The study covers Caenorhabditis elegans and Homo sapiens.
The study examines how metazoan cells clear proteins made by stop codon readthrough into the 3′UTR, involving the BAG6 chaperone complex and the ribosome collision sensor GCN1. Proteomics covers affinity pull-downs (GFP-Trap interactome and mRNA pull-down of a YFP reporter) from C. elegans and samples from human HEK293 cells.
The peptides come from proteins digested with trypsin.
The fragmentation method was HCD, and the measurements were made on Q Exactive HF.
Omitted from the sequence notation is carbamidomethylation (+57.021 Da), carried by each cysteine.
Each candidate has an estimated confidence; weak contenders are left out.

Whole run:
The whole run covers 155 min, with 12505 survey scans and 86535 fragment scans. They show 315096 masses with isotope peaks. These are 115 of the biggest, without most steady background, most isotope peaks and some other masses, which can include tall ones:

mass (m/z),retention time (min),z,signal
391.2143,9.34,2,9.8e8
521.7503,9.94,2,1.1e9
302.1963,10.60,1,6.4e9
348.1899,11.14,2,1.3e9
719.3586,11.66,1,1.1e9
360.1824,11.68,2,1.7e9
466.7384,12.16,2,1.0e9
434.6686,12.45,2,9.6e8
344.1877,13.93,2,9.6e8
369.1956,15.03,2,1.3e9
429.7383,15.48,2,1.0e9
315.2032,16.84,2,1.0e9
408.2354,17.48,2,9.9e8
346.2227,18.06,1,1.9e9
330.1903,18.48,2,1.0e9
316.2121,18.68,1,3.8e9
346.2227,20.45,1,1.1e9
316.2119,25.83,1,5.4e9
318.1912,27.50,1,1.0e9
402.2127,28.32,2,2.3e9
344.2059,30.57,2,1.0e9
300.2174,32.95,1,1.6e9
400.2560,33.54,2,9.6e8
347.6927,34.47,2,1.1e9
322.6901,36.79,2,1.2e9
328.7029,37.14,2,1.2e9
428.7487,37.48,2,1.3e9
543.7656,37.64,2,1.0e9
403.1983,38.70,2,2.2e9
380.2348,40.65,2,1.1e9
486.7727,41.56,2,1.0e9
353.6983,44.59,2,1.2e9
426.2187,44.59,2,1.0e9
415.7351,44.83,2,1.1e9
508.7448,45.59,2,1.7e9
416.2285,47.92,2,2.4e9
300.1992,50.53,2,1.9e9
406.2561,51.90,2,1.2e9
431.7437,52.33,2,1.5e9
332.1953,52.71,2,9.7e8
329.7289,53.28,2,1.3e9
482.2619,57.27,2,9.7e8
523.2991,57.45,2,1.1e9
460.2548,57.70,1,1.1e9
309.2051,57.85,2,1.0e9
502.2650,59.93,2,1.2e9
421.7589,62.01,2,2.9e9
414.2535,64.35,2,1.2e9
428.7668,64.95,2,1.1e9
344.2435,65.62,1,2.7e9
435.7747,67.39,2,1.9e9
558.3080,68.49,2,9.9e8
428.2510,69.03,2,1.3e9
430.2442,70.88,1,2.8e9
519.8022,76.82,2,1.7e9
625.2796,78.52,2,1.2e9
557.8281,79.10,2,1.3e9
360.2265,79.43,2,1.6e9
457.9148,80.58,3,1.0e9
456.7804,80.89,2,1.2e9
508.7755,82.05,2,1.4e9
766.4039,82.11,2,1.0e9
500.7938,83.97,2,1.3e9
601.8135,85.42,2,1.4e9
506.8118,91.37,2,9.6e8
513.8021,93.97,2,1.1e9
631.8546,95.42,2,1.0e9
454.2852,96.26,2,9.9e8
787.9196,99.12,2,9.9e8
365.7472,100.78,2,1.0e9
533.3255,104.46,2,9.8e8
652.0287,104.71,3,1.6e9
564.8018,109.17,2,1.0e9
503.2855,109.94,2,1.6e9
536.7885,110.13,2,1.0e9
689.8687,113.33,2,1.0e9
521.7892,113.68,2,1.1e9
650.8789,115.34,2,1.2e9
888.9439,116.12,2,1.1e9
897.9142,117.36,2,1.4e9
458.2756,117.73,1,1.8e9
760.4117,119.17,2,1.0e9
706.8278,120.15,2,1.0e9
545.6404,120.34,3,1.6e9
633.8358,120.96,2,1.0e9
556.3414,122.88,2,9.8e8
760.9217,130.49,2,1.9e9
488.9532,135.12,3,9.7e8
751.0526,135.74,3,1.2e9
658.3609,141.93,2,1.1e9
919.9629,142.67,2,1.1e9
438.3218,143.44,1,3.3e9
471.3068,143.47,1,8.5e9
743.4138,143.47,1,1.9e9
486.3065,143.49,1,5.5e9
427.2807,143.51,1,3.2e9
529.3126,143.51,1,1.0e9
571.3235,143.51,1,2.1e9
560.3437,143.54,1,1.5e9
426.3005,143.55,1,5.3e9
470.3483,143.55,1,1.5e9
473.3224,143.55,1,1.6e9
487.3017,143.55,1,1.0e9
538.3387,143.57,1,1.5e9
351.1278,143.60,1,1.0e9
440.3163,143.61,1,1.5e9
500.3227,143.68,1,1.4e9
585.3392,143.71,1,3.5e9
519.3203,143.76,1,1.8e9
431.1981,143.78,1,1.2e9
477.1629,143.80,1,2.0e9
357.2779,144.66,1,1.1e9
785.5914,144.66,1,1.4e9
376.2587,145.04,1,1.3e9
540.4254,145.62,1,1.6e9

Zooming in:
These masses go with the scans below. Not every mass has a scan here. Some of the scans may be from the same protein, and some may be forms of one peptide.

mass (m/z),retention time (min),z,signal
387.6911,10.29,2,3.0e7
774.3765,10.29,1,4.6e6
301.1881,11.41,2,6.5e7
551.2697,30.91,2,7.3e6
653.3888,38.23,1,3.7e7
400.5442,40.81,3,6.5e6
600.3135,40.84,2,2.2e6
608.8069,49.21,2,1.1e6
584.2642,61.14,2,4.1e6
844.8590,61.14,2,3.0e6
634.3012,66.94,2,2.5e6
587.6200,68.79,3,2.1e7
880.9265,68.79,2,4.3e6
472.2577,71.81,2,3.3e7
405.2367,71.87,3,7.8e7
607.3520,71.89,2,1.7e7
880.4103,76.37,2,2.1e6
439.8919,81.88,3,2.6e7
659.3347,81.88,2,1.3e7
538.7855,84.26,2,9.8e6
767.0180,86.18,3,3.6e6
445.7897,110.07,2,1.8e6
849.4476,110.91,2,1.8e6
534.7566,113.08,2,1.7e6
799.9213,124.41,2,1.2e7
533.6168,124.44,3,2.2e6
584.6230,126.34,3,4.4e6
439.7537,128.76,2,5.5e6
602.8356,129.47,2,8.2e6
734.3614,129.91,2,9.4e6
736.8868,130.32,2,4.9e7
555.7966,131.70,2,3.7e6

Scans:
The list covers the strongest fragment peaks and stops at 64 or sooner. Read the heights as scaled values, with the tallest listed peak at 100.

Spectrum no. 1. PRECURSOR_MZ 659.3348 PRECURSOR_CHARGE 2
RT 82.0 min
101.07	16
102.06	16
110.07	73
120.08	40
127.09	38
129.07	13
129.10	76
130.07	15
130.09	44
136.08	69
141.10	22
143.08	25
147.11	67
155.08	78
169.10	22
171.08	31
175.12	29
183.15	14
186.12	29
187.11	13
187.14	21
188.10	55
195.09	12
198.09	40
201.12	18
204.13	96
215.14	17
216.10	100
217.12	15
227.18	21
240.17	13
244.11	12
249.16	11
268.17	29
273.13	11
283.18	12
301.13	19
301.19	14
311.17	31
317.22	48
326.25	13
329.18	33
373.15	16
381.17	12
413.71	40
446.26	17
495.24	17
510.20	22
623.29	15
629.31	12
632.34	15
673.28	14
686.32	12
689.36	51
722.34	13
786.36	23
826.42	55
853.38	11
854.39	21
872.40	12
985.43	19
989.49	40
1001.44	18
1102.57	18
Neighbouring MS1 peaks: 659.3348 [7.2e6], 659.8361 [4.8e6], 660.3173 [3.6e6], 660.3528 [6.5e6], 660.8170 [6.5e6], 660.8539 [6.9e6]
Matched peaks: 147.11: y1 +K; 204.13: y2 +G; 317.22: y3 +L; 446.26: y4 +E; 632.34: y5 +W; 689.36: y6 +G; 826.42: y7 +H; 413.71: y7²⁺; 989.49: y8 +Y; 495.24: y8²⁺; 1102.57: y9 +L; 216.10: b2 +NT; 329.18: b3 +L; 629.31: b5 +YH; 686.32: b6 +G; 1001.44: b8 +WE; 129.10: y1-H2O; 130.09: y1-NH3; 186.12: y2-H2O; 187.11: y2-NH3; 198.09: b2-H2O; 311.17: b3-H2O; 854.39: b7-H2O; 188.10: a2; 301.19: a3; 187.14: int(TL-CO); 195.09: int(HG); 215.14: int(TL); 244.11: int(GW); 273.13: int(YH-CO); 301.13: int(YH); 373.15: int(GWE); 381.17: int(HGW); 102.06: Imm-E; 110.07: Imm-H; 136.08: Imm-Y
Suggested sequence: NTLYHGWELGK (confident, 99%)
From: Fatty acid-binding protein homolog 3 (lbp-3, Q20222)

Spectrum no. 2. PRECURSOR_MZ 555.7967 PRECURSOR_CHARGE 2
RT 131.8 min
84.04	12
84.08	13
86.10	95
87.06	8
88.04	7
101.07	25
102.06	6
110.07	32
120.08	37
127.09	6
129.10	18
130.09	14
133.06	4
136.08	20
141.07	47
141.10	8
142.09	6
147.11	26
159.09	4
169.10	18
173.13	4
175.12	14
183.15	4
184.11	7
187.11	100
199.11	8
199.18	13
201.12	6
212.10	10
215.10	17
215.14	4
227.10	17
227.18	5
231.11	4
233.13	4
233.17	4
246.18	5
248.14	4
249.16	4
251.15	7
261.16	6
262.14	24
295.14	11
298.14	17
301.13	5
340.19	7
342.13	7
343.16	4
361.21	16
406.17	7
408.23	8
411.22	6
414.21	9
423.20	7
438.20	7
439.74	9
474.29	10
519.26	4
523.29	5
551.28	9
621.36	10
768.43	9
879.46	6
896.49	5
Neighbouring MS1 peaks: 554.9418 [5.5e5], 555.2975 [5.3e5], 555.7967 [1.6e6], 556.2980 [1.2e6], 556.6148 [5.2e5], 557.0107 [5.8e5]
Matched peaks: 147.11: y1 +K; 262.14: y2 +D; 361.21: y3 +V; 474.29: y4 +L; 621.36: y5 +F; 768.43: y6 +F; 896.49: y7 +Q; 215.10: b2 +DV; 343.16: b3 +Q; 129.10: y1-H2O; 130.09: y1-NH3; 879.46: y7-NH3; 439.74: y7-H2O²⁺; 88.04: a1; 187.11: a2; 233.17: int(FL-CO); 261.16: int(FL); 295.14: int(FF); 408.23: int(FFL); 423.20: int(QFF); 84.04: Imm-Q-NH3; 84.08: Imm-K-NH3; 86.10: Imm-L/I; 101.07: Imm-Q; 120.08: Imm-F
Suggested sequence: DVQFFLVDK (confident, 99%)
From: Guanine nucleotide-binding protein alpha-12 subunit (gpa-12, Q19572)

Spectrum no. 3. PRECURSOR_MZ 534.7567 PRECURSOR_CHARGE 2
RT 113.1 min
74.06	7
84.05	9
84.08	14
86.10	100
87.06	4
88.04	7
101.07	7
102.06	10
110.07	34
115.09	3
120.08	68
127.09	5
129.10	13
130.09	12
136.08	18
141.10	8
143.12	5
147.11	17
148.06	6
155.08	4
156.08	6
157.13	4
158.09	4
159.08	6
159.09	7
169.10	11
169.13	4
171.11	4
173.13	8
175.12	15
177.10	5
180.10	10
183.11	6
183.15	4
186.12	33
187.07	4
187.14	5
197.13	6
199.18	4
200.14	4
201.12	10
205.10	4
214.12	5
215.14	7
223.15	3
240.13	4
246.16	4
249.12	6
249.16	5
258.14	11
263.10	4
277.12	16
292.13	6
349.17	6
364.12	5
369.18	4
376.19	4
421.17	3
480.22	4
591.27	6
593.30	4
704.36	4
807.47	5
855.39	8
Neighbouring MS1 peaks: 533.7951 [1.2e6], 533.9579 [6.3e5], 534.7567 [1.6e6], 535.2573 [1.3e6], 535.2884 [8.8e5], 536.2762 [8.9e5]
Matched peaks: 147.11: y1 +K; 349.17: y3 +SD; 480.22: y4 +M; 593.30: y5 +L; 855.39: y7 +FD; 214.12: b2 +NV; 129.10: y1-H2O; 130.09: y1-NH3; 87.06: a1; 186.12: a2; 263.10: int(FD); 84.08: Imm-K-NH3; 86.10: Imm-L/I; 88.04: Imm-D; 120.08: Imm-F
Suggested sequence: NVFDLMSDK (confident, 98%)
From: Cap-specific mRNA (nucleoside-2'-O-)-methyltransferase 1 (cmtr-1, Q9NAA5)

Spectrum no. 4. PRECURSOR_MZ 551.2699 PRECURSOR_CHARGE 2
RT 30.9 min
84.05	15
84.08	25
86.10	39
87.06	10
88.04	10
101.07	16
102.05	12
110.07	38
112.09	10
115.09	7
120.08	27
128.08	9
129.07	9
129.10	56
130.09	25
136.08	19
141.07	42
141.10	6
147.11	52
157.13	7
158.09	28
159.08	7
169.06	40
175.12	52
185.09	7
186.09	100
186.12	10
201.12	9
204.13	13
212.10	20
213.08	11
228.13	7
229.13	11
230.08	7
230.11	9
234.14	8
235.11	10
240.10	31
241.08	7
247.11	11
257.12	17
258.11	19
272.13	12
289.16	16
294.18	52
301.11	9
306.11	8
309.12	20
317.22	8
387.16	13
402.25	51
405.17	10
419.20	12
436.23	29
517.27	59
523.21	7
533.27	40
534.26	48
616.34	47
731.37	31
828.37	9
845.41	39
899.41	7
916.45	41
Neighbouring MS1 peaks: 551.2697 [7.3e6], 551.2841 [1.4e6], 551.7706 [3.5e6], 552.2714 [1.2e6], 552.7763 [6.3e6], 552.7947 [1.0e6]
Matched peaks: 175.12: y1 +R; 289.16: y2 +N; 402.25: y3 +L; 517.27: y4 +D; 616.34: y5 +V; 731.37: y6 +D; 845.41: y7 +N; 916.45: y8 +A; 186.09: b2 +AN; 257.12: b3 +A; 169.06: b2-NH3; 240.10: b3-NH3; 158.09: a2; 229.13: a3; 228.13: int(LN); 230.08: int(ND); 86.10: Imm-L/I; 87.06: Imm-N; 88.04: Imm-D; 112.09: Imm-R-NH3
Suggested sequence: ANANDVDLNR (confident, 99%)
From: Peptidase M14 carboxypeptidase A domain-containing protein (cpd-1, P91359)

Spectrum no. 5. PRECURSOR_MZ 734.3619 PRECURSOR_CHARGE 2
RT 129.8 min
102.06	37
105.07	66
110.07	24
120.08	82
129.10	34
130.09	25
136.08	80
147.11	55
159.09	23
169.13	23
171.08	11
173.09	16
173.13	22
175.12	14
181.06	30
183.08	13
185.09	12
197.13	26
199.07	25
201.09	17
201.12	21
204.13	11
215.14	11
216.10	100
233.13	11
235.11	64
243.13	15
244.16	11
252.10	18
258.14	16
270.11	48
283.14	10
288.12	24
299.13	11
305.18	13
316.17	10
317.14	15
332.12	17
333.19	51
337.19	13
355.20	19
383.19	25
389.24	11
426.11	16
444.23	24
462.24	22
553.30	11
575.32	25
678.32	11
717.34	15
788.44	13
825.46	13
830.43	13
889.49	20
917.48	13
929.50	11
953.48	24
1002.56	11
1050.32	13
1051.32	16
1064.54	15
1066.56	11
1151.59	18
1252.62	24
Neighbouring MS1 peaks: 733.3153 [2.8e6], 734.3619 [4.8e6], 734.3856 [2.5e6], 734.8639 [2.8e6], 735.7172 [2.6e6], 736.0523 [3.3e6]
Matched peaks: 147.11: y1 +K; 333.19: y2 +W; 462.24: y3 +E; 575.32: y4 +L; 788.44: y6 +NV; 917.48: y7 +E; 1064.54: y8 +F; 1252.62: y10 +TS; 216.10: b2 +SQ; 317.14: b3 +T; 129.10: y1-H2O; 130.09: y1-NH3; 316.17: y2-NH3; 444.23: y3-H2O; 199.07: b2-NH3; 299.13: b3-H2O; 102.06: Imm-E; 120.08: Imm-F; 159.09: Imm-W
Suggested sequence: SQTSFENVLEWK (confident, 99%)
From: Putative metalloproteinase inhibitor tag-225 (tag-225, Q21265)
Looks chimeric with: EASIIGFNM(+15.99)VLEK/2 at m/z 733.88, with 201.09: b2; 288.12: b3; 389.24: y3; 953.48: y8; 1066.56: y9

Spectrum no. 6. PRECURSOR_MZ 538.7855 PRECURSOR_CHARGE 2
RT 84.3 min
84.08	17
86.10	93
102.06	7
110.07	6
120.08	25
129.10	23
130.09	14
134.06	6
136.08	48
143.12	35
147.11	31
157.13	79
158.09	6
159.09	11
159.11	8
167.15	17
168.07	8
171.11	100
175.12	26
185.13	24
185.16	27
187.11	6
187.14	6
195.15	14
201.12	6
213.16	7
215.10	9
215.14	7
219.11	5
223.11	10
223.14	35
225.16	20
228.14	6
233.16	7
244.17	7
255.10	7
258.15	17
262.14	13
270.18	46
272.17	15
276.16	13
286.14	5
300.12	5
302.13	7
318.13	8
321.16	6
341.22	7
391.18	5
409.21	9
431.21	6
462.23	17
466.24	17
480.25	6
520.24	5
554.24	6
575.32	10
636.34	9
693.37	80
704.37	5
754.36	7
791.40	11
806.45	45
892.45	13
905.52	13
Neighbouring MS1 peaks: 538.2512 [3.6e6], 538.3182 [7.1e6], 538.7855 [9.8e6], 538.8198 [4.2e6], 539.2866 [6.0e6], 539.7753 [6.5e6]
Matched peaks: 147.11: y1 +K; 276.16: y2 +E; 462.23: y3 +W; 575.32: y4 +I; 704.37: y5 +E; 791.40: y6 +S; 892.45: y7 +T; 185.13: b2 +AL; 129.10: y1-H2O; 130.09: y1-NH3; 258.15: y2-H2O; 157.13: a2; 300.12: int(TSE-H2O); 318.13: int(TSE); 431.21: int(LTSE); 84.08: Imm-K-NH3; 86.10: Imm-L/I; 102.06: Imm-E; 159.09: Imm-W
Suggested sequence: ALTSEIWEK (confident, 99%)
From: Coelomocyte uptake defective protein 15 (cup-15, Q09322)
Looks chimeric with: VAVIGVAGAYR/2 at m/z 538.32, with 171.11: b2; 175.12: y1; 270.18: b3; 466.24: y4; 636.34: y6; 693.37: y7; 806.45: y8; 905.52: y9

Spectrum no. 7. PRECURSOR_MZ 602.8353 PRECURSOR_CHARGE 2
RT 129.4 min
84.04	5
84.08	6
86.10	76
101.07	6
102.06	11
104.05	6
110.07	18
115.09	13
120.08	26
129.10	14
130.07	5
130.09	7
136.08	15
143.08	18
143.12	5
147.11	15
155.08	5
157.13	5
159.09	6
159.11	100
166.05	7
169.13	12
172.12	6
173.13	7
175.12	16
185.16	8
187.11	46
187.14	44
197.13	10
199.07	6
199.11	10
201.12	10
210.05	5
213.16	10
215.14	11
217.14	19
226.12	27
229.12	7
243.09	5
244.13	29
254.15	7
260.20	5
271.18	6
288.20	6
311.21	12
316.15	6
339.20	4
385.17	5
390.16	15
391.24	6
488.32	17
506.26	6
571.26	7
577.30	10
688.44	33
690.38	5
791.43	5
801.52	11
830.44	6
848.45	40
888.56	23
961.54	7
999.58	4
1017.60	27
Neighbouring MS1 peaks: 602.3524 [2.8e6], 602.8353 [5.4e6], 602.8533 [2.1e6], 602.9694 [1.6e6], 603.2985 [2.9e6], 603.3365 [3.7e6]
Matched peaks: 147.11: y1 +K; 260.20: y2 +I; 391.24: y3 +M; 506.26: y4 +D; 577.30: y5 +A; 690.38: y6 +I; 791.43: y7 +T; 848.45: y8 +G; 961.54: y9 +I; 143.08: b2 +AA; 244.13: b3 +T; 129.10: y1-H2O; 130.09: y1-NH3; 830.44: y8-H2O; 226.12: b3-H2O; 339.20: b4-H2O; 115.09: a2; 84.08: Imm-K-NH3; 86.10: Imm-L/I; 104.05: Imm-M
Suggested sequence: AATIGTIADMIK (confident, 99%)
From: Peptidase M14 carboxypeptidase A domain-containing protein (cpd-1, P91359)

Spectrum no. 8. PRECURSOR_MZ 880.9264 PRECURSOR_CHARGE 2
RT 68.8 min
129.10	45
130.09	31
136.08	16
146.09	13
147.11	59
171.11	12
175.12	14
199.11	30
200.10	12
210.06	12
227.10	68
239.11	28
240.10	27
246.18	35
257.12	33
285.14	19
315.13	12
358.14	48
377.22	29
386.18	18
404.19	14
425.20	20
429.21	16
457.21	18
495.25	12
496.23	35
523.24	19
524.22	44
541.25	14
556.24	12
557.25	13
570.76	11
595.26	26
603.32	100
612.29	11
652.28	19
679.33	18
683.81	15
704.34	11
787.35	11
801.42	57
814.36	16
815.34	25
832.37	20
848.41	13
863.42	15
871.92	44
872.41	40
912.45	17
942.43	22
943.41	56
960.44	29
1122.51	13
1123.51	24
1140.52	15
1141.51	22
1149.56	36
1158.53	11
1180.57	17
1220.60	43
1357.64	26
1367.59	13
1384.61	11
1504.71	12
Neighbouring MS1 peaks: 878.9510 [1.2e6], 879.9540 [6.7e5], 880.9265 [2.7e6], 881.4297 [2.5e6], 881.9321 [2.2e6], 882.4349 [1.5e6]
Matched peaks: 147.11: y1 +K; 246.18: y2 +V; 377.22: y3 +M; 603.32: y5 +PE; 801.42: y7 +PT; 1149.56: y10 +GYQ; 1220.60: y11 +A; 679.33: y12²⁺ +H; 1504.71: y13 +F; 257.12: b2 +QQ; 404.19: b3 +F; 541.25: b4 +H; 612.29: b5 +A; 832.37: b7 +GY; 960.44: b8 +Q; 1158.53: b10 +PT; 129.10: y1-H2O; 130.09: y1-NH3; 912.45: y8-NH3; 239.11: b2-H2O; 240.10: b2-NH3; 386.18: b3-H2O; 523.24: b4-H2O; 524.22: b4-NH3; 595.26: b5-NH3; 652.28: b6-NH3; 814.36: b7-H2O; 815.34: b7-NH3; 942.43: b8-H2O; 943.41: b8-NH3; 1140.52: b10-H2O; 1141.51: b10-NH3; 570.76: b10-H2O²⁺; 1367.59: b12-NH3; 683.81: b12-H2O²⁺; 871.92: parent-H2O²⁺; 872.41: parent-NH3²⁺; 171.11: int(PT-CO); 199.11: int(PT); 227.10: int(PE); 285.14: int(FH); 358.14: int(PEM); 425.20: int(PTPE); 457.21: int(PEMV); 556.24: int(PTPEM); 136.08: Imm-Y
Suggested sequence: QQFHAGYQPTPEMVK (confident, 99%)
From: Fatty-acid and retinol-binding protein 1 (far-6, Q9XUB7)

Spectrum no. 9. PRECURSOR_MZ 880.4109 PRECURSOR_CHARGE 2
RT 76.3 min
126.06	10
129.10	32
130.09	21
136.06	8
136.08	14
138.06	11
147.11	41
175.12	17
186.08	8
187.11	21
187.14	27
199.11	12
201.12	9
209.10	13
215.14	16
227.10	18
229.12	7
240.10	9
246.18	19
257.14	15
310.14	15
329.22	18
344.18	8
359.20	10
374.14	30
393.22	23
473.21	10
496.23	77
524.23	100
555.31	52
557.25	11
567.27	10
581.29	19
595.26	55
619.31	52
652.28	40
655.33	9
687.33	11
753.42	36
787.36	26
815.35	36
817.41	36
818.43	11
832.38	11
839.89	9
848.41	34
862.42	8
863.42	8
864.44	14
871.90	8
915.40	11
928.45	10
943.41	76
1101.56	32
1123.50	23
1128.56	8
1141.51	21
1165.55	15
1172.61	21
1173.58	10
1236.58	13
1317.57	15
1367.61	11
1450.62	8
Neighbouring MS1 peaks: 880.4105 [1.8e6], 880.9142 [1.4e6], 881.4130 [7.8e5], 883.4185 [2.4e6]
Matched peaks: 147.11: y1 +K; 246.18: y2 +V; 393.22: y3 +M(+15.99); 619.31: y5 +PE; 817.41: y7 +PT; 1165.55: y10 +GYQ; 1236.58: y11 +A; 687.33: y12²⁺ +H; 240.10: b2 +(-17.03)-QQ; 524.23: b4 +FH; 595.26: b5 +A; 652.28: b6 +G; 815.35: b7 +Y; 943.41: b8 +Q; 1141.51: b10 +PT; 1367.61: b12 +PE; 129.10: y1-H2O; 130.09: y1-NH3; 329.22: y3-CH4SO; 555.31: y5-CH4SO; 753.42: y7-CH4SO; 928.45: y8-NH3; 1101.56: y10-CH4SO; 655.33: y12-CH4SO²⁺; 1123.50: b10-H2O; 496.23: a4; 567.27: a5; 787.36: a7; 848.41: parent-CH4SO²⁺; 871.90: parent-NH3²⁺; 199.11: int(PT); 209.10: int(HA); 227.10: int(PE); 374.14: int(PEM(+15.99)); 473.21: int(PEM(+15.99)V); 136.08: Imm-Y
Suggested sequence: (-17.03)-QQFHAGYQPTPEM(+15.99)VK (confident, 99%)
From: Fatty-acid and retinol-binding protein 1 (far-6, Q9XUB7)

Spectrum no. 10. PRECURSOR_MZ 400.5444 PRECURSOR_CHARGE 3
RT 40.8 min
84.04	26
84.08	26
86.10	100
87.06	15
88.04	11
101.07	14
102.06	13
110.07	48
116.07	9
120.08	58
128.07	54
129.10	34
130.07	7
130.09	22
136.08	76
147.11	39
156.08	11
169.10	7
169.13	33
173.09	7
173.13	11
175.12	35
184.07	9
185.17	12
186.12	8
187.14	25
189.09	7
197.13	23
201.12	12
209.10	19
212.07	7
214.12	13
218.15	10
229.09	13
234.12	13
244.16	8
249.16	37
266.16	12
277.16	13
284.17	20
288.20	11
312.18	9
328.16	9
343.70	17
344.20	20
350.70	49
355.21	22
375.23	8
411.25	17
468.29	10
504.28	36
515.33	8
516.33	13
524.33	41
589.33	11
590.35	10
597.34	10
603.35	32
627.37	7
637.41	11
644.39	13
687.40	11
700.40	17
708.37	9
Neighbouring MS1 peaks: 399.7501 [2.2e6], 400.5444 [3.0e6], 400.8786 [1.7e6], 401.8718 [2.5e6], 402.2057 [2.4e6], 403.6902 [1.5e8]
Matched peaks: 147.11: y1 +K; 284.17: y2 +H; 355.21: y3 +A; 468.29: y4 +I; 597.34: y5 +E; 214.12: b2 +VN; 328.16: b3 +N; 129.10: y1-H2O; 130.09: y1-NH3; 266.16: y2-H2O; 708.37: y6-NH3; 186.12: a2; 84.04: Imm-E-H2O; 84.08: Imm-K-NH3; 86.10: Imm-L/I; 87.06: Imm-N; 101.07: Imm-Q; 102.06: Imm-E; 110.07: Imm-H; 120.08: Imm-F
Suggested sequence: VNNFQEIAHK (confident, 99%)
From: Palmitoyl-CoA hydrolase (C17C3.1, Q9BIA9)

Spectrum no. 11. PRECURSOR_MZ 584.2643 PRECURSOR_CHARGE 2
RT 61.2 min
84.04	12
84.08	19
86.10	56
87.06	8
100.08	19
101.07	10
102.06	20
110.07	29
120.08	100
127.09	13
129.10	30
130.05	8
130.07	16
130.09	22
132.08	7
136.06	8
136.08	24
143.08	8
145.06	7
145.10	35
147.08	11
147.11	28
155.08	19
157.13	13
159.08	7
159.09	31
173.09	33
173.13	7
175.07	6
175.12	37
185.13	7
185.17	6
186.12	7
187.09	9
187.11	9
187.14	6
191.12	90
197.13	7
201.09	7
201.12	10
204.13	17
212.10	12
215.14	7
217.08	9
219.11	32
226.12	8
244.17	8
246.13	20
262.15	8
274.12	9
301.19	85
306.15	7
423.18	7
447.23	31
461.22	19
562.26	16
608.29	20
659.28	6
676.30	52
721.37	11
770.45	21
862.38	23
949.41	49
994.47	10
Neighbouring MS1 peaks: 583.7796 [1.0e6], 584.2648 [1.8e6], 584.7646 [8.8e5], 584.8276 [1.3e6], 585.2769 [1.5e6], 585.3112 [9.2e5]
Matched peaks: 175.12: y1 +R; 262.15: y2 +S; 447.23: y4 +NA; 562.26: y5 +D; 676.30: y6 +N; 862.38: y7 +W; 949.41: y8 +S; 219.11: b2 +AF; 306.15: b3 +S; 659.28: y6-NH3; 423.18: y7-NH3²⁺; 191.12: a2; 87.06: Imm-N; 120.08: Imm-F; 159.09: Imm-W
Suggested sequence: AFSWNDNASR (confident, 99%)
From: Peptidase M14 carboxypeptidase A domain-containing protein (cpd-1, P91359)
Looks chimeric with: ATGSEIFCPGK/2 at m/z 583.78, with 147.11: y1; 173.09: b2; 204.13: y2; 301.19: y3; 461.22: y4; 608.29: y5; 721.37: y6; 994.47: y9

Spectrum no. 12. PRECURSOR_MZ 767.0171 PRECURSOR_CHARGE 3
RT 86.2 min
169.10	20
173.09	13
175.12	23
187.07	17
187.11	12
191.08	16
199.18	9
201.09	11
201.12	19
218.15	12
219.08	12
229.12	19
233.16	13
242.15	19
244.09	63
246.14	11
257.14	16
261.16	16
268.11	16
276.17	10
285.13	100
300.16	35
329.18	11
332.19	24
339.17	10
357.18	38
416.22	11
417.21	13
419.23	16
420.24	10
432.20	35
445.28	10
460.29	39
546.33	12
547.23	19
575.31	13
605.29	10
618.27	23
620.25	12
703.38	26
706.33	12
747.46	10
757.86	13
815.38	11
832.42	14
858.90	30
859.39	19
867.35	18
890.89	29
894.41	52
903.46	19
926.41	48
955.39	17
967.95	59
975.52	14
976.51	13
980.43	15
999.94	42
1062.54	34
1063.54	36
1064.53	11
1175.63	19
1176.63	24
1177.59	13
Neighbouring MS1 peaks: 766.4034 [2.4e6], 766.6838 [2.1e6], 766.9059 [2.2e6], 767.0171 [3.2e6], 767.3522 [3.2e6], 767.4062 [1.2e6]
Matched peaks: 175.12: y1 +R; 276.17: y2 +T; 460.29: y4 +AL; 575.31: y5 +D; 703.38: y6 +Q; 832.42: y7 +E; 903.46: y8 +A; 890.89: y15²⁺; 926.41: y16²⁺ +A; 999.94: y17²⁺ +F; 187.07: b2 +AD; 300.16: b3 +I; 605.29: b6 +FAS; 955.39: b17²⁺; 858.90: y15-CH4SO²⁺; 894.41: y16-CH4SO²⁺; 967.95: y17-CH4SO²⁺; 859.39: b8-NH3; 332.19: int(IFA); 419.23: int(IFAS)
Suggested sequence: ADIFASDRENEM(+15.99)AEQDALTR with an M+1 precursor (confident, 99%)
From: Peptidase M14 carboxypeptidase A domain-containing protein (cpd-1, P91359)

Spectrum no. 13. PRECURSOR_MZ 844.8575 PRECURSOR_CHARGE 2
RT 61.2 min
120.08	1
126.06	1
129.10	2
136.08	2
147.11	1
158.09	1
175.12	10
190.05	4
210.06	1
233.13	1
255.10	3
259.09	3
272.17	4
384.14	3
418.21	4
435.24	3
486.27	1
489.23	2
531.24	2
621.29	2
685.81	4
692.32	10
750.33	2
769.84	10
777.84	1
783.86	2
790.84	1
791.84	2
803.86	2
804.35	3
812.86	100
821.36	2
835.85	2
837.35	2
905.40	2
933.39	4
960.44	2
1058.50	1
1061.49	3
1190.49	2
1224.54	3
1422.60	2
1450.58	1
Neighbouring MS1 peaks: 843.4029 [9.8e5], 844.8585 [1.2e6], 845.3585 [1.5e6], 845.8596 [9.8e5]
Matched peaks: 175.12: y1 +R; 435.24: y3 +PY; 692.32: y5 +PC; 821.36: y6 +E; 489.23: y7²⁺ +R; 621.29: y9²⁺ +YT; 685.81: y10²⁺ +E; 750.33: y11²⁺ +E; 190.05: b1 +(+42.01)-M(+15.99); 158.09: y1-NH3; 418.21: y3-NH3; 960.44: y7-NH3; 1061.49: y8-NH3; 531.24: y8-NH3²⁺; 1224.54: y9-NH3; 255.10: b2-CH4SO; 384.14: b3-CH4SO; 804.35: b6-CH4SO; 933.39: b7-CH4SO; 812.86: parent-CH4SO²⁺; 835.85: parent-H2O²⁺; 136.08: Imm-Y
Suggested sequence: (+42.01)-M(+15.99)EEYTREPCPYR (confident, 99%)
From: Probable mitochondrial import inner membrane translocase subunit tim-17B.1 (timm-17B.1, O44477)

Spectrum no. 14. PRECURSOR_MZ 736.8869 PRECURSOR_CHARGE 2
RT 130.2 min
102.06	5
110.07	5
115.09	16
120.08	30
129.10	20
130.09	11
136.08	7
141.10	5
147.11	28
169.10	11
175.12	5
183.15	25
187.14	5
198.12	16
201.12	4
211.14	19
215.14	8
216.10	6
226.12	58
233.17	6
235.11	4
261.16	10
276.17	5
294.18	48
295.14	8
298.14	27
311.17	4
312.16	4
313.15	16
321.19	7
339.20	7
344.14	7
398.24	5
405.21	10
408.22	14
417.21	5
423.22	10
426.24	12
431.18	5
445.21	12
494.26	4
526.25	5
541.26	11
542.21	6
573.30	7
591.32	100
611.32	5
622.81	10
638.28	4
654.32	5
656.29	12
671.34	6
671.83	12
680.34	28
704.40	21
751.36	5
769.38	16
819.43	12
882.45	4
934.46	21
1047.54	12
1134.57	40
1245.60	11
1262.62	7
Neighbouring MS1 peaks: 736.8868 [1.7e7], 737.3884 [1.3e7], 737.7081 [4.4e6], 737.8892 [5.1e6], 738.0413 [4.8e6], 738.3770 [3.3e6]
Matched peaks: 147.11: y1 +K; 294.18: y2 +F; 423.22: y3 +E; 494.26: y4 +A; 591.32: y5 +P; 704.40: y6 +I; 819.43: y7 +D; 934.46: y8 +D; 1047.54: y9 +L; 1134.57: y10 +S; 1262.62: y11 +Q; 680.34: y12²⁺ +P; 211.14: b2 +LP; 339.20: b3 +Q; 426.24: b4 +S; 769.38: b7 +LDD; 882.45: b8 +I; 129.10: y1-H2O; 130.09: y1-NH3; 276.17: y2-H2O; 405.21: y3-H2O; 573.30: y5-H2O; 1245.60: y11-NH3; 622.81: y11-H2O²⁺; 671.34: y12-H2O²⁺; 671.83: y12-NH3²⁺; 321.19: b3-H2O; 408.22: b4-H2O; 751.36: b7-H2O; 183.15: a2; 398.24: a4; 141.10: int(PA-CO); 169.10: int(PA); 198.12: int(PQ-CO); 201.12: int(SL); 216.10: int(QS); 226.12: int(PQ); 295.14: int(PQS-H2O); 298.14: int(PAE); 313.15: int(PQS); 344.14: int(LDD); 431.18: int(SLDD); 445.21: int(PAEF); 541.26: int(PQSLD); 656.29: int(PQSLDD); 102.06: Imm-E; 120.08: Imm-F
Suggested sequence: LPQSLDDIPAEFK (confident, 99%)
From: Fatty-acid and retinol-binding protein 1 (far-6, Q9XUB7)

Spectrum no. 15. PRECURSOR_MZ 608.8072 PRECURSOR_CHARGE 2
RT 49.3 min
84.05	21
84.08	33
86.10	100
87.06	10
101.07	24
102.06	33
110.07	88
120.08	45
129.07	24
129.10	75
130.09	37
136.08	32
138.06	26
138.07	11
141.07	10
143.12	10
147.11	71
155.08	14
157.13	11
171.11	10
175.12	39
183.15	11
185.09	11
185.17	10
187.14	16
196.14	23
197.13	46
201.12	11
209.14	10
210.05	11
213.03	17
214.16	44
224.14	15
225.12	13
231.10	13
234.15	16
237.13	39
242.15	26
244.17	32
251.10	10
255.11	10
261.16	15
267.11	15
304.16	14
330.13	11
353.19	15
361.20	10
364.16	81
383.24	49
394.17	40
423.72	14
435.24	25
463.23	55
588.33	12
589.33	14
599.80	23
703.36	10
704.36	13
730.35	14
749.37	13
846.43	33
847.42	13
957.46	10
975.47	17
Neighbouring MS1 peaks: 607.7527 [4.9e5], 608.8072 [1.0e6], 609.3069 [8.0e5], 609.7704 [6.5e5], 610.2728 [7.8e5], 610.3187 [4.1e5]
Matched peaks: 147.11: y1 +K; 234.15: y2 +S; 749.37: y7; 846.43: y8 +P; 423.72: y8²⁺; 975.47: y9 +E; 242.15: b2 +QI; 129.10: y1-H2O; 130.09: y1-NH3; 957.46: y9-H2O; 224.14: b2-H2O; 225.12: b2-NH3; 353.19: b3-H2O; 101.07: a1; 214.16: a2; 599.80: parent-H2O²⁺; 84.05: Imm-E-H2O; 84.08: Imm-K-NH3; 86.10: Imm-L/I; 102.06: Imm-E
Suggested sequence: QIEPSGLEESK (confident, 99%)
From: PCI domain-containing protein (mcm-3ap, Q19643)

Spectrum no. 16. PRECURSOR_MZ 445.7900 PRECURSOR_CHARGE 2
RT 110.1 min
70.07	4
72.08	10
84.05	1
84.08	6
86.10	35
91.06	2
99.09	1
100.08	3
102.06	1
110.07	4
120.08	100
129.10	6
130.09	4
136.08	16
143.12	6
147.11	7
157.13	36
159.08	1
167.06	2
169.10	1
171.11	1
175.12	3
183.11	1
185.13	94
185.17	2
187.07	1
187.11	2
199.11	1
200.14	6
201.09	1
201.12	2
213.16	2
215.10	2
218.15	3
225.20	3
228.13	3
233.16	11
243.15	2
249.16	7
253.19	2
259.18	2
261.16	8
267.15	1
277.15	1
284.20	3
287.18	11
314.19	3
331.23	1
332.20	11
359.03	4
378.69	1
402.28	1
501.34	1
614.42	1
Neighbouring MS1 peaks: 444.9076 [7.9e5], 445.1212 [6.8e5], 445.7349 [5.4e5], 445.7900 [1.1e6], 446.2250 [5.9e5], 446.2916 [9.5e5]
Matched peaks: 147.11: y1 +K; 218.15: y2 +A; 331.23: y3 +L; 501.34: y5 +VA; 614.42: y6 +L; 277.15: b2 +YL; 129.10: y1-H2O; 130.09: y1-NH3; 200.14: y2-H2O; 201.12: y2-NH3; 249.16: a2; 284.20: int(LVA); 72.08: Imm-V; 84.08: Imm-K-NH3; 86.10: Imm-L/I; 136.08: Imm-Y
Suggested sequence: YLLVALAK (confident, 99%)
From: Condensin complex subunit 1 (dpy-28, Q9U2M1)

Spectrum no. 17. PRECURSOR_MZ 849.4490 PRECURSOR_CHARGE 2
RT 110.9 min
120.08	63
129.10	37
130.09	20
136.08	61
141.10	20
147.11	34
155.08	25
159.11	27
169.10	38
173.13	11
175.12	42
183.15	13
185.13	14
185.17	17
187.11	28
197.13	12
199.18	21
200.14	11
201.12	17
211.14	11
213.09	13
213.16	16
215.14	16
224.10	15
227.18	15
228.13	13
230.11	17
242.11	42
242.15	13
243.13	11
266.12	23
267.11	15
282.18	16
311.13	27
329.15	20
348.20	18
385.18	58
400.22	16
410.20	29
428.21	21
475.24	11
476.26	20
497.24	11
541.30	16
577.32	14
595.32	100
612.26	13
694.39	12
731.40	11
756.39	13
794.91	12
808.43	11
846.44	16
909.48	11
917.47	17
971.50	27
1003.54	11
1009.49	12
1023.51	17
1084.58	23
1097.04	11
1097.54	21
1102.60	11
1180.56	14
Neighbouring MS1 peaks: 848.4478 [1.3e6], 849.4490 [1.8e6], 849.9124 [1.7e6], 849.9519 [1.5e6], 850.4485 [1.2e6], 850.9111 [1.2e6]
Matched peaks: 385.18: y3 +HQT; 595.32: y5 +PI; 694.39: y6 +V; 808.43: y7 +N; 971.50: y8 +Y; 1084.58: y9 +L; 756.39: y14²⁺; 187.11: b2 +VS; 428.21: b5 +PGS; 230.11: y2-H2O; 169.10: b2-H2O; 410.20: b5-H2O; 497.24: b6-H2O; 159.11: a2; 224.10: int(SPG-H2O); 242.11: int(SPG); 329.15: int(SPGS); 348.20: int(PIH); 476.26: int(PIHQ); 541.30: int(PGSSVL); 136.08: Imm-Y
Suggested sequence: VSPGSSVLYNVPIHQT (confident, 99%)
From: Coelomocyte uptake defective protein 15 (cup-15, Q09322)

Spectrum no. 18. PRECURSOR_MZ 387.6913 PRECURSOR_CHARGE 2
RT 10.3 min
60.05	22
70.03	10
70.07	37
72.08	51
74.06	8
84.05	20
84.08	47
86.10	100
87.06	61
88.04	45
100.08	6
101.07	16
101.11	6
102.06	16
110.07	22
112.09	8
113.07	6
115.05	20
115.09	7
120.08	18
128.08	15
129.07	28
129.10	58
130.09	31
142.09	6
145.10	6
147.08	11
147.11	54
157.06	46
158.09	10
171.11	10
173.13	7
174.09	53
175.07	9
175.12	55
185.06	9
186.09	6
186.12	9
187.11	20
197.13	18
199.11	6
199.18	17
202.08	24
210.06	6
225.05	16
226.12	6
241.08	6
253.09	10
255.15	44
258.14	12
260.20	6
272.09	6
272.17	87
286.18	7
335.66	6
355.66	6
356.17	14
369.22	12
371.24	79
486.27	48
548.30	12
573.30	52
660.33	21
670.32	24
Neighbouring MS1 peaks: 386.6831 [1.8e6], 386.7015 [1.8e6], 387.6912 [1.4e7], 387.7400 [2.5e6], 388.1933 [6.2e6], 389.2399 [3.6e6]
Matched peaks: 175.12: y1 +R; 272.17: y2 +P; 371.24: y3 +V; 486.27: y4 +D; 573.30: y5 +S; 660.33: y6 +S; 202.08: b2 +NS; 158.09: y1-NH3; 255.15: y2-NH3; 185.06: b2-NH3; 272.09: b3-NH3; 87.06: a1; 174.09: a2; 147.08: int(SS-CO); 157.06: int(SS-H2O); 175.07: int(SS); 197.13: int(VP); 60.05: Imm-S; 70.07: Imm-P; 72.08: Imm-V; 88.04: Imm-D; 112.09: Imm-R-NH3
Suggested sequence: NSSDVPR (confident, 99%)
From: EOG090X04TT (cox-15, Q22251)

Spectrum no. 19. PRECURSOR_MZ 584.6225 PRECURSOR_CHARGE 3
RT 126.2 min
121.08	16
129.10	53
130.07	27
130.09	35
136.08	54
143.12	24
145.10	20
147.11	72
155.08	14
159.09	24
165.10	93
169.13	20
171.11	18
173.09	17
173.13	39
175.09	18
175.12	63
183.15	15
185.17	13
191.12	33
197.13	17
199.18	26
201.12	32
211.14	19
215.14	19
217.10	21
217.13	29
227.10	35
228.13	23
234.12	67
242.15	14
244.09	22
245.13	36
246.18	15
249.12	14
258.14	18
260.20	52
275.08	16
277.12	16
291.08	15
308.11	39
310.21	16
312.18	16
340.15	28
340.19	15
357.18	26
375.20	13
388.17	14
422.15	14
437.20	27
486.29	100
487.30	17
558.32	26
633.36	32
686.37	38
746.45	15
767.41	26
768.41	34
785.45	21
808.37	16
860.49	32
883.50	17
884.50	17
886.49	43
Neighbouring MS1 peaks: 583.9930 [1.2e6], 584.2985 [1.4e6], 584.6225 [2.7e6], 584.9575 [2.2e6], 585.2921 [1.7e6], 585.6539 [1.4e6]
Matched peaks: 175.12: y1 +R; 312.18: y2 +H; 558.32: y4 +FV; 686.37: y5 +Q; 785.45: y6 +V; 886.49: y7 +T; 768.41: y6-NH3; 234.12: a2
Suggested sequence: NFFENDVTVQFVHR (fairly confident, 90%)
From: EOG090X04TT (cox-15, Q22251)

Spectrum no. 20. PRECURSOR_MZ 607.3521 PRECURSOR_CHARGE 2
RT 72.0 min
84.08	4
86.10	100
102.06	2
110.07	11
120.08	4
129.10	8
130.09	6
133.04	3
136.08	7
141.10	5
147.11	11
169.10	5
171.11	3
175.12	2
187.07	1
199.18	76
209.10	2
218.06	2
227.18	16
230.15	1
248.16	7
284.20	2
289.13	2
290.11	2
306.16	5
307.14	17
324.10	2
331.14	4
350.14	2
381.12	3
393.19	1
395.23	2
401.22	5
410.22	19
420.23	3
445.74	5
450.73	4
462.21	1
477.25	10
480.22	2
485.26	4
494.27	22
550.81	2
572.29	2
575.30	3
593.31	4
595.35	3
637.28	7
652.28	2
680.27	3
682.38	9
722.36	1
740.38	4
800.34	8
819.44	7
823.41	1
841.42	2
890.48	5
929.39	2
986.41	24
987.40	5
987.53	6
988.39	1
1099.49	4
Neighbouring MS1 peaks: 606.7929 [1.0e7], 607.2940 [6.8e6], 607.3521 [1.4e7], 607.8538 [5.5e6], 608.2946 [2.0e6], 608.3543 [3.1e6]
Matched peaks: 147.11: y1 +K; 248.16: y2 +T; 395.23: y3 +F; 595.35: y5 +SL; 682.38: y6 +S; 819.44: y7 +H; 410.22: y7²⁺; 890.48: y8 +A; 445.74: y8²⁺; 987.53: y9 +P; 494.27: y9²⁺; 550.81: y10²⁺ +L; 227.18: b2 +IL; 129.10: y1-H2O; 130.09: y1-NH3; 230.15: y2-H2O; 401.22: y7-H2O²⁺; 485.26: y9-H2O²⁺; 199.18: a2; 141.10: int(PA-CO); 169.10: int(PA); 209.10: int(AH); 306.16: int(PAH); 393.19: int(PAHS); 480.22: int(PAHSS); 593.31: int(PAHSSL); 84.08: Imm-K-NH3; 86.10: Imm-L/I; 110.07: Imm-H; 120.08: Imm-F
Suggested sequence: ILPAHSSLFTK (confident, 99%)
From: CUB_2 domain-containing protein (CELE_F54E2.1, Q9TXK1)
Looks chimeric with: IIGEYCGLCK/2 at m/z 606.79, with 284.20: b3; 307.14: y2; 420.23: y3; 477.25: y4; 637.28: y5; 800.34: y6; 929.39: y7; 986.41: y8; 1099.49: y9

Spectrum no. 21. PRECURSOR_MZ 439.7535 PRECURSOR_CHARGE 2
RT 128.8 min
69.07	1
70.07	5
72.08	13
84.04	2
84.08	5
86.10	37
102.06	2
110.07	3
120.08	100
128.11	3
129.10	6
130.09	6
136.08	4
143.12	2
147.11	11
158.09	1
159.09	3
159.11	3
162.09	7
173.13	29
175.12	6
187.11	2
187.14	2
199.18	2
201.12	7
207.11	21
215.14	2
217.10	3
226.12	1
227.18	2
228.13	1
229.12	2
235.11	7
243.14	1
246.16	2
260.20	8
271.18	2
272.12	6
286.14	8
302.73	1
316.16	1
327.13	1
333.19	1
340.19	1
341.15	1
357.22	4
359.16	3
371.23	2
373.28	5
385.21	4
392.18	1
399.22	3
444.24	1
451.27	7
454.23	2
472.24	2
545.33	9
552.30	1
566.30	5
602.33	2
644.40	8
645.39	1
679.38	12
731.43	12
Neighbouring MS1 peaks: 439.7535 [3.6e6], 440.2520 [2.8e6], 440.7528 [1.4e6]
Matched peaks: 147.11: y1 +K; 260.20: y2 +L; 373.28: y3 +L; 545.33: y5 +GD; 644.40: y6 +V; 731.43: y7 +S; 235.11: b2 +FS; 129.10: y1-H2O; 130.09: y1-NH3; 357.22: y7-H2O²⁺; 217.10: b2-H2O; 316.16: b3-H2O; 207.11: a2; 159.11: int(SV-CO); 187.11: int(SV); 199.18: int(LL-CO); 201.12: int(DL-CO); 227.18: int(LL); 229.12: int(DL); 272.12: int(VGD); 286.14: int(GDL); 359.16: int(SVGD); 385.21: int(VGDL); 399.22: int(GDLL); 72.08: Imm-V; 84.08: Imm-K-NH3; 86.10: Imm-L/I; 120.08: Imm-F
Suggested sequence: FSVGDLLK (confident, 98%)
From: Guanine nucleotide-binding protein alpha-12 subunit (gpa-12, Q19572)

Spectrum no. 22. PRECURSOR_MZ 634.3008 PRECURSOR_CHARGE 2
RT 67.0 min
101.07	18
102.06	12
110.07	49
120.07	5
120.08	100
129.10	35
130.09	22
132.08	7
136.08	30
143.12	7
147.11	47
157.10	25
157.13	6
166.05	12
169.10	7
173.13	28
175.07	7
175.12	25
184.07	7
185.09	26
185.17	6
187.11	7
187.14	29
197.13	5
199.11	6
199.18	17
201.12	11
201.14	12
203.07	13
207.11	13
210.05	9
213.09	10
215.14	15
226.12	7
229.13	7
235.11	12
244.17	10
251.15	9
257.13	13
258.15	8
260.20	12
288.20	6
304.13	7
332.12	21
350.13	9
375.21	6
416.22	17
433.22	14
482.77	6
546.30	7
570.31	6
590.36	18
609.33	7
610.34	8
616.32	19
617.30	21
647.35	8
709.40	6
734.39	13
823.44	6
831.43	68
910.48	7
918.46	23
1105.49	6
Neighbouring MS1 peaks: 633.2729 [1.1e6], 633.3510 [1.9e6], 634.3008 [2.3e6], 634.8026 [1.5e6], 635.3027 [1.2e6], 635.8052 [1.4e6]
Matched peaks: 175.12: y1 +R; 433.22: y4 +SNG; 546.30: y5 +L; 647.35: y6 +T; 734.39: y7 +S; 831.43: y8 +P; 416.22: y8²⁺; 918.46: y9 +S; 203.07: b2 +DS; 350.13: b3 +F; 332.12: b3-H2O; 175.07: a2; 120.08: Imm-F
Suggested sequence: DSFSPSTLSNGR (confident, 99%)
From: Palmitoyl-CoA hydrolase (C17C3.1, Q9BIA9)

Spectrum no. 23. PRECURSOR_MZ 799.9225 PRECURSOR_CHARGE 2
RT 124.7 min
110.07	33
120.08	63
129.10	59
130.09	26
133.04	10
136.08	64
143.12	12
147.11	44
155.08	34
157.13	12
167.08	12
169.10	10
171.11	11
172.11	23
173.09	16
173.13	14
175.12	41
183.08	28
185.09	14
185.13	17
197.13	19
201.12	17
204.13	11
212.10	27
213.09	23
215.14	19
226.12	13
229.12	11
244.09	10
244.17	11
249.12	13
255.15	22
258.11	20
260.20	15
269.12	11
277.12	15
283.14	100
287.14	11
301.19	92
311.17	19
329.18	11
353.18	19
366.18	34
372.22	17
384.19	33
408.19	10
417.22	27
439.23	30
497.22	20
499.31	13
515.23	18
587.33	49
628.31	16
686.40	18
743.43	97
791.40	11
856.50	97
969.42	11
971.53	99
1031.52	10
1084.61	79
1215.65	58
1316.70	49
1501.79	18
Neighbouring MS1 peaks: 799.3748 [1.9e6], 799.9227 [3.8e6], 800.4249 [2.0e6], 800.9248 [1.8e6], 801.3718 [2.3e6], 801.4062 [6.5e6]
Matched peaks: 175.12: y1 +R; 417.22: y5; 587.33: y7 +GI; 686.40: y8 +V; 743.43: y9 +G; 856.50: y10 +I; 971.53: y11 +D; 1084.61: y12 +L; 1215.65: y13 +M; 1316.70: y14 +T; 1501.79: y16 +GQ; 155.08: b2 +PG; 283.14: b3 +Q; 384.19: b4 +T; 515.23: b5 +M; 628.31: b6 +L; 366.18: b4-H2O; 497.22: b5-H2O; 255.15: a3; 791.40: parent-NH3²⁺; 143.12: int(IG-CO); 171.11: int(IG); 201.12: int(LD-CO); 229.12: int(LD); 269.12: int(GQT-H2O); 287.14: int(GQT)
Suggested sequence: PGQTMLDIGVGIGGGAR (confident, 99%)
From: Phosphoethanolamine N-methyltransferase 2 (pmt-2, Q22993)

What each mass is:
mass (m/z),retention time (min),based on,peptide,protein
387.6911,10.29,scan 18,NSSDVPR,cox-15
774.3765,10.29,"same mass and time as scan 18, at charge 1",NSSDVPR,cox-15
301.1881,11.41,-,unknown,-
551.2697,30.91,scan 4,ANANDVDLNR,cpd-1
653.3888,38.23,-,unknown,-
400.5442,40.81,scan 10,VNNFQEIAHK,C17C3.1
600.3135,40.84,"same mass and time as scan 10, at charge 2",VNNFQEIAHK,C17C3.1
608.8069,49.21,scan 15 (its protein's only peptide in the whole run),QIEPSGLEESK,mcm-3ap (rests on one peptide)
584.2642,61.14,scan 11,AFSWNDNASR,cpd-1
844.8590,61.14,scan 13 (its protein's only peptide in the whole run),(+42.01)-M(+15.99)EEYTREPCPYR,timm-17B.1 (rests on one peptide)
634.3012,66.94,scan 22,DSFSPSTLSNGR,C17C3.1
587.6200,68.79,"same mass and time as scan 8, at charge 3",QQFHAGYQPTPEMVK,far-6
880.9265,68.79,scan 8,QQFHAGYQPTPEMVK,far-6
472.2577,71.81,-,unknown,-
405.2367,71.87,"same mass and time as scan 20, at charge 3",ILPAHSSLFTK,CUB_2 domain-containing protein (Q9TXK1)
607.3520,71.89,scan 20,ILPAHSSLFTK,CUB_2 domain-containing protein (Q9TXK1)
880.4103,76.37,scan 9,(-17.03)-QQFHAGYQPTPEM(+15.99)VK,far-6
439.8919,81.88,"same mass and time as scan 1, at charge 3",NTLYHGWELGK,lbp-3
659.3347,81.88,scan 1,NTLYHGWELGK,lbp-3
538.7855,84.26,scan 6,ALTSEIWEK,cup-15
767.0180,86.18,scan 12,ADIFASDRENEM(+15.99)AEQDALTR with an M+1 precursor,cpd-1
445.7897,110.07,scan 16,YLLVALAK,dpy-28
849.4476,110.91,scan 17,VSPGSSVLYNVPIHQT,cup-15
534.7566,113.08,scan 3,NVFDLMSDK,cmtr-1
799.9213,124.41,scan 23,PGQTMLDIGVGIGGGAR,pmt-2
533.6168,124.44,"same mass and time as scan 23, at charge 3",PGQTMLDIGVGIGGGAR,pmt-2
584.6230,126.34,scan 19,NFFENDVTVQFVHR,cox-15
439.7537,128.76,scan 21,FSVGDLLK,gpa-12
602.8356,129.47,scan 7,AATIGTIADMIK,cpd-1
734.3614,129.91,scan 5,SQTSFENVLEWK,tag-225
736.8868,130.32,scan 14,LPQSLDDIPAEFK,far-6
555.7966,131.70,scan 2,DVQFFLVDK,gpa-12

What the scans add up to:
- Scans 2 and 21: 2 peptides of Guanine nucleotide-binding protein alpha-12 subunit (gpa-12, Q19572). These scans cover residues 107-114 and 300-308 of its 355 residues.
- Scans 4, 7, 11 and 12: 4 peptides of Peptidase M14 carboxypeptidase A domain-containing protein (cpd-1, P91359). These scans cover residues 24-43, 201-210, 609-620 and 818-827 of its 1014 residues.
- Scans 6 and 17: 2 peptides of Coelomocyte uptake defective protein 15 (cup-15, Q09322). These scans cover residues 120-128 and 306-321 of its 322 residues.
- Scans 8, 9 and 14: 2 peptides of Fatty-acid and retinol-binding protein 1 (far-6, Q9XUB7). These scans cover residues 23-35 and 123-137 of its 184 residues.
- Scans 10 and 22: 2 peptides of Palmitoyl-CoA hydrolase (C17C3.1, Q9BIA9). These scans cover residues 44-53 and 63-74 of its 357 residues.
- Scans 18 and 19: 2 peptides of EOG090X04TT (cox-15, Q22251). These scans cover residues 195-201 and 299-312 of its 395 residues.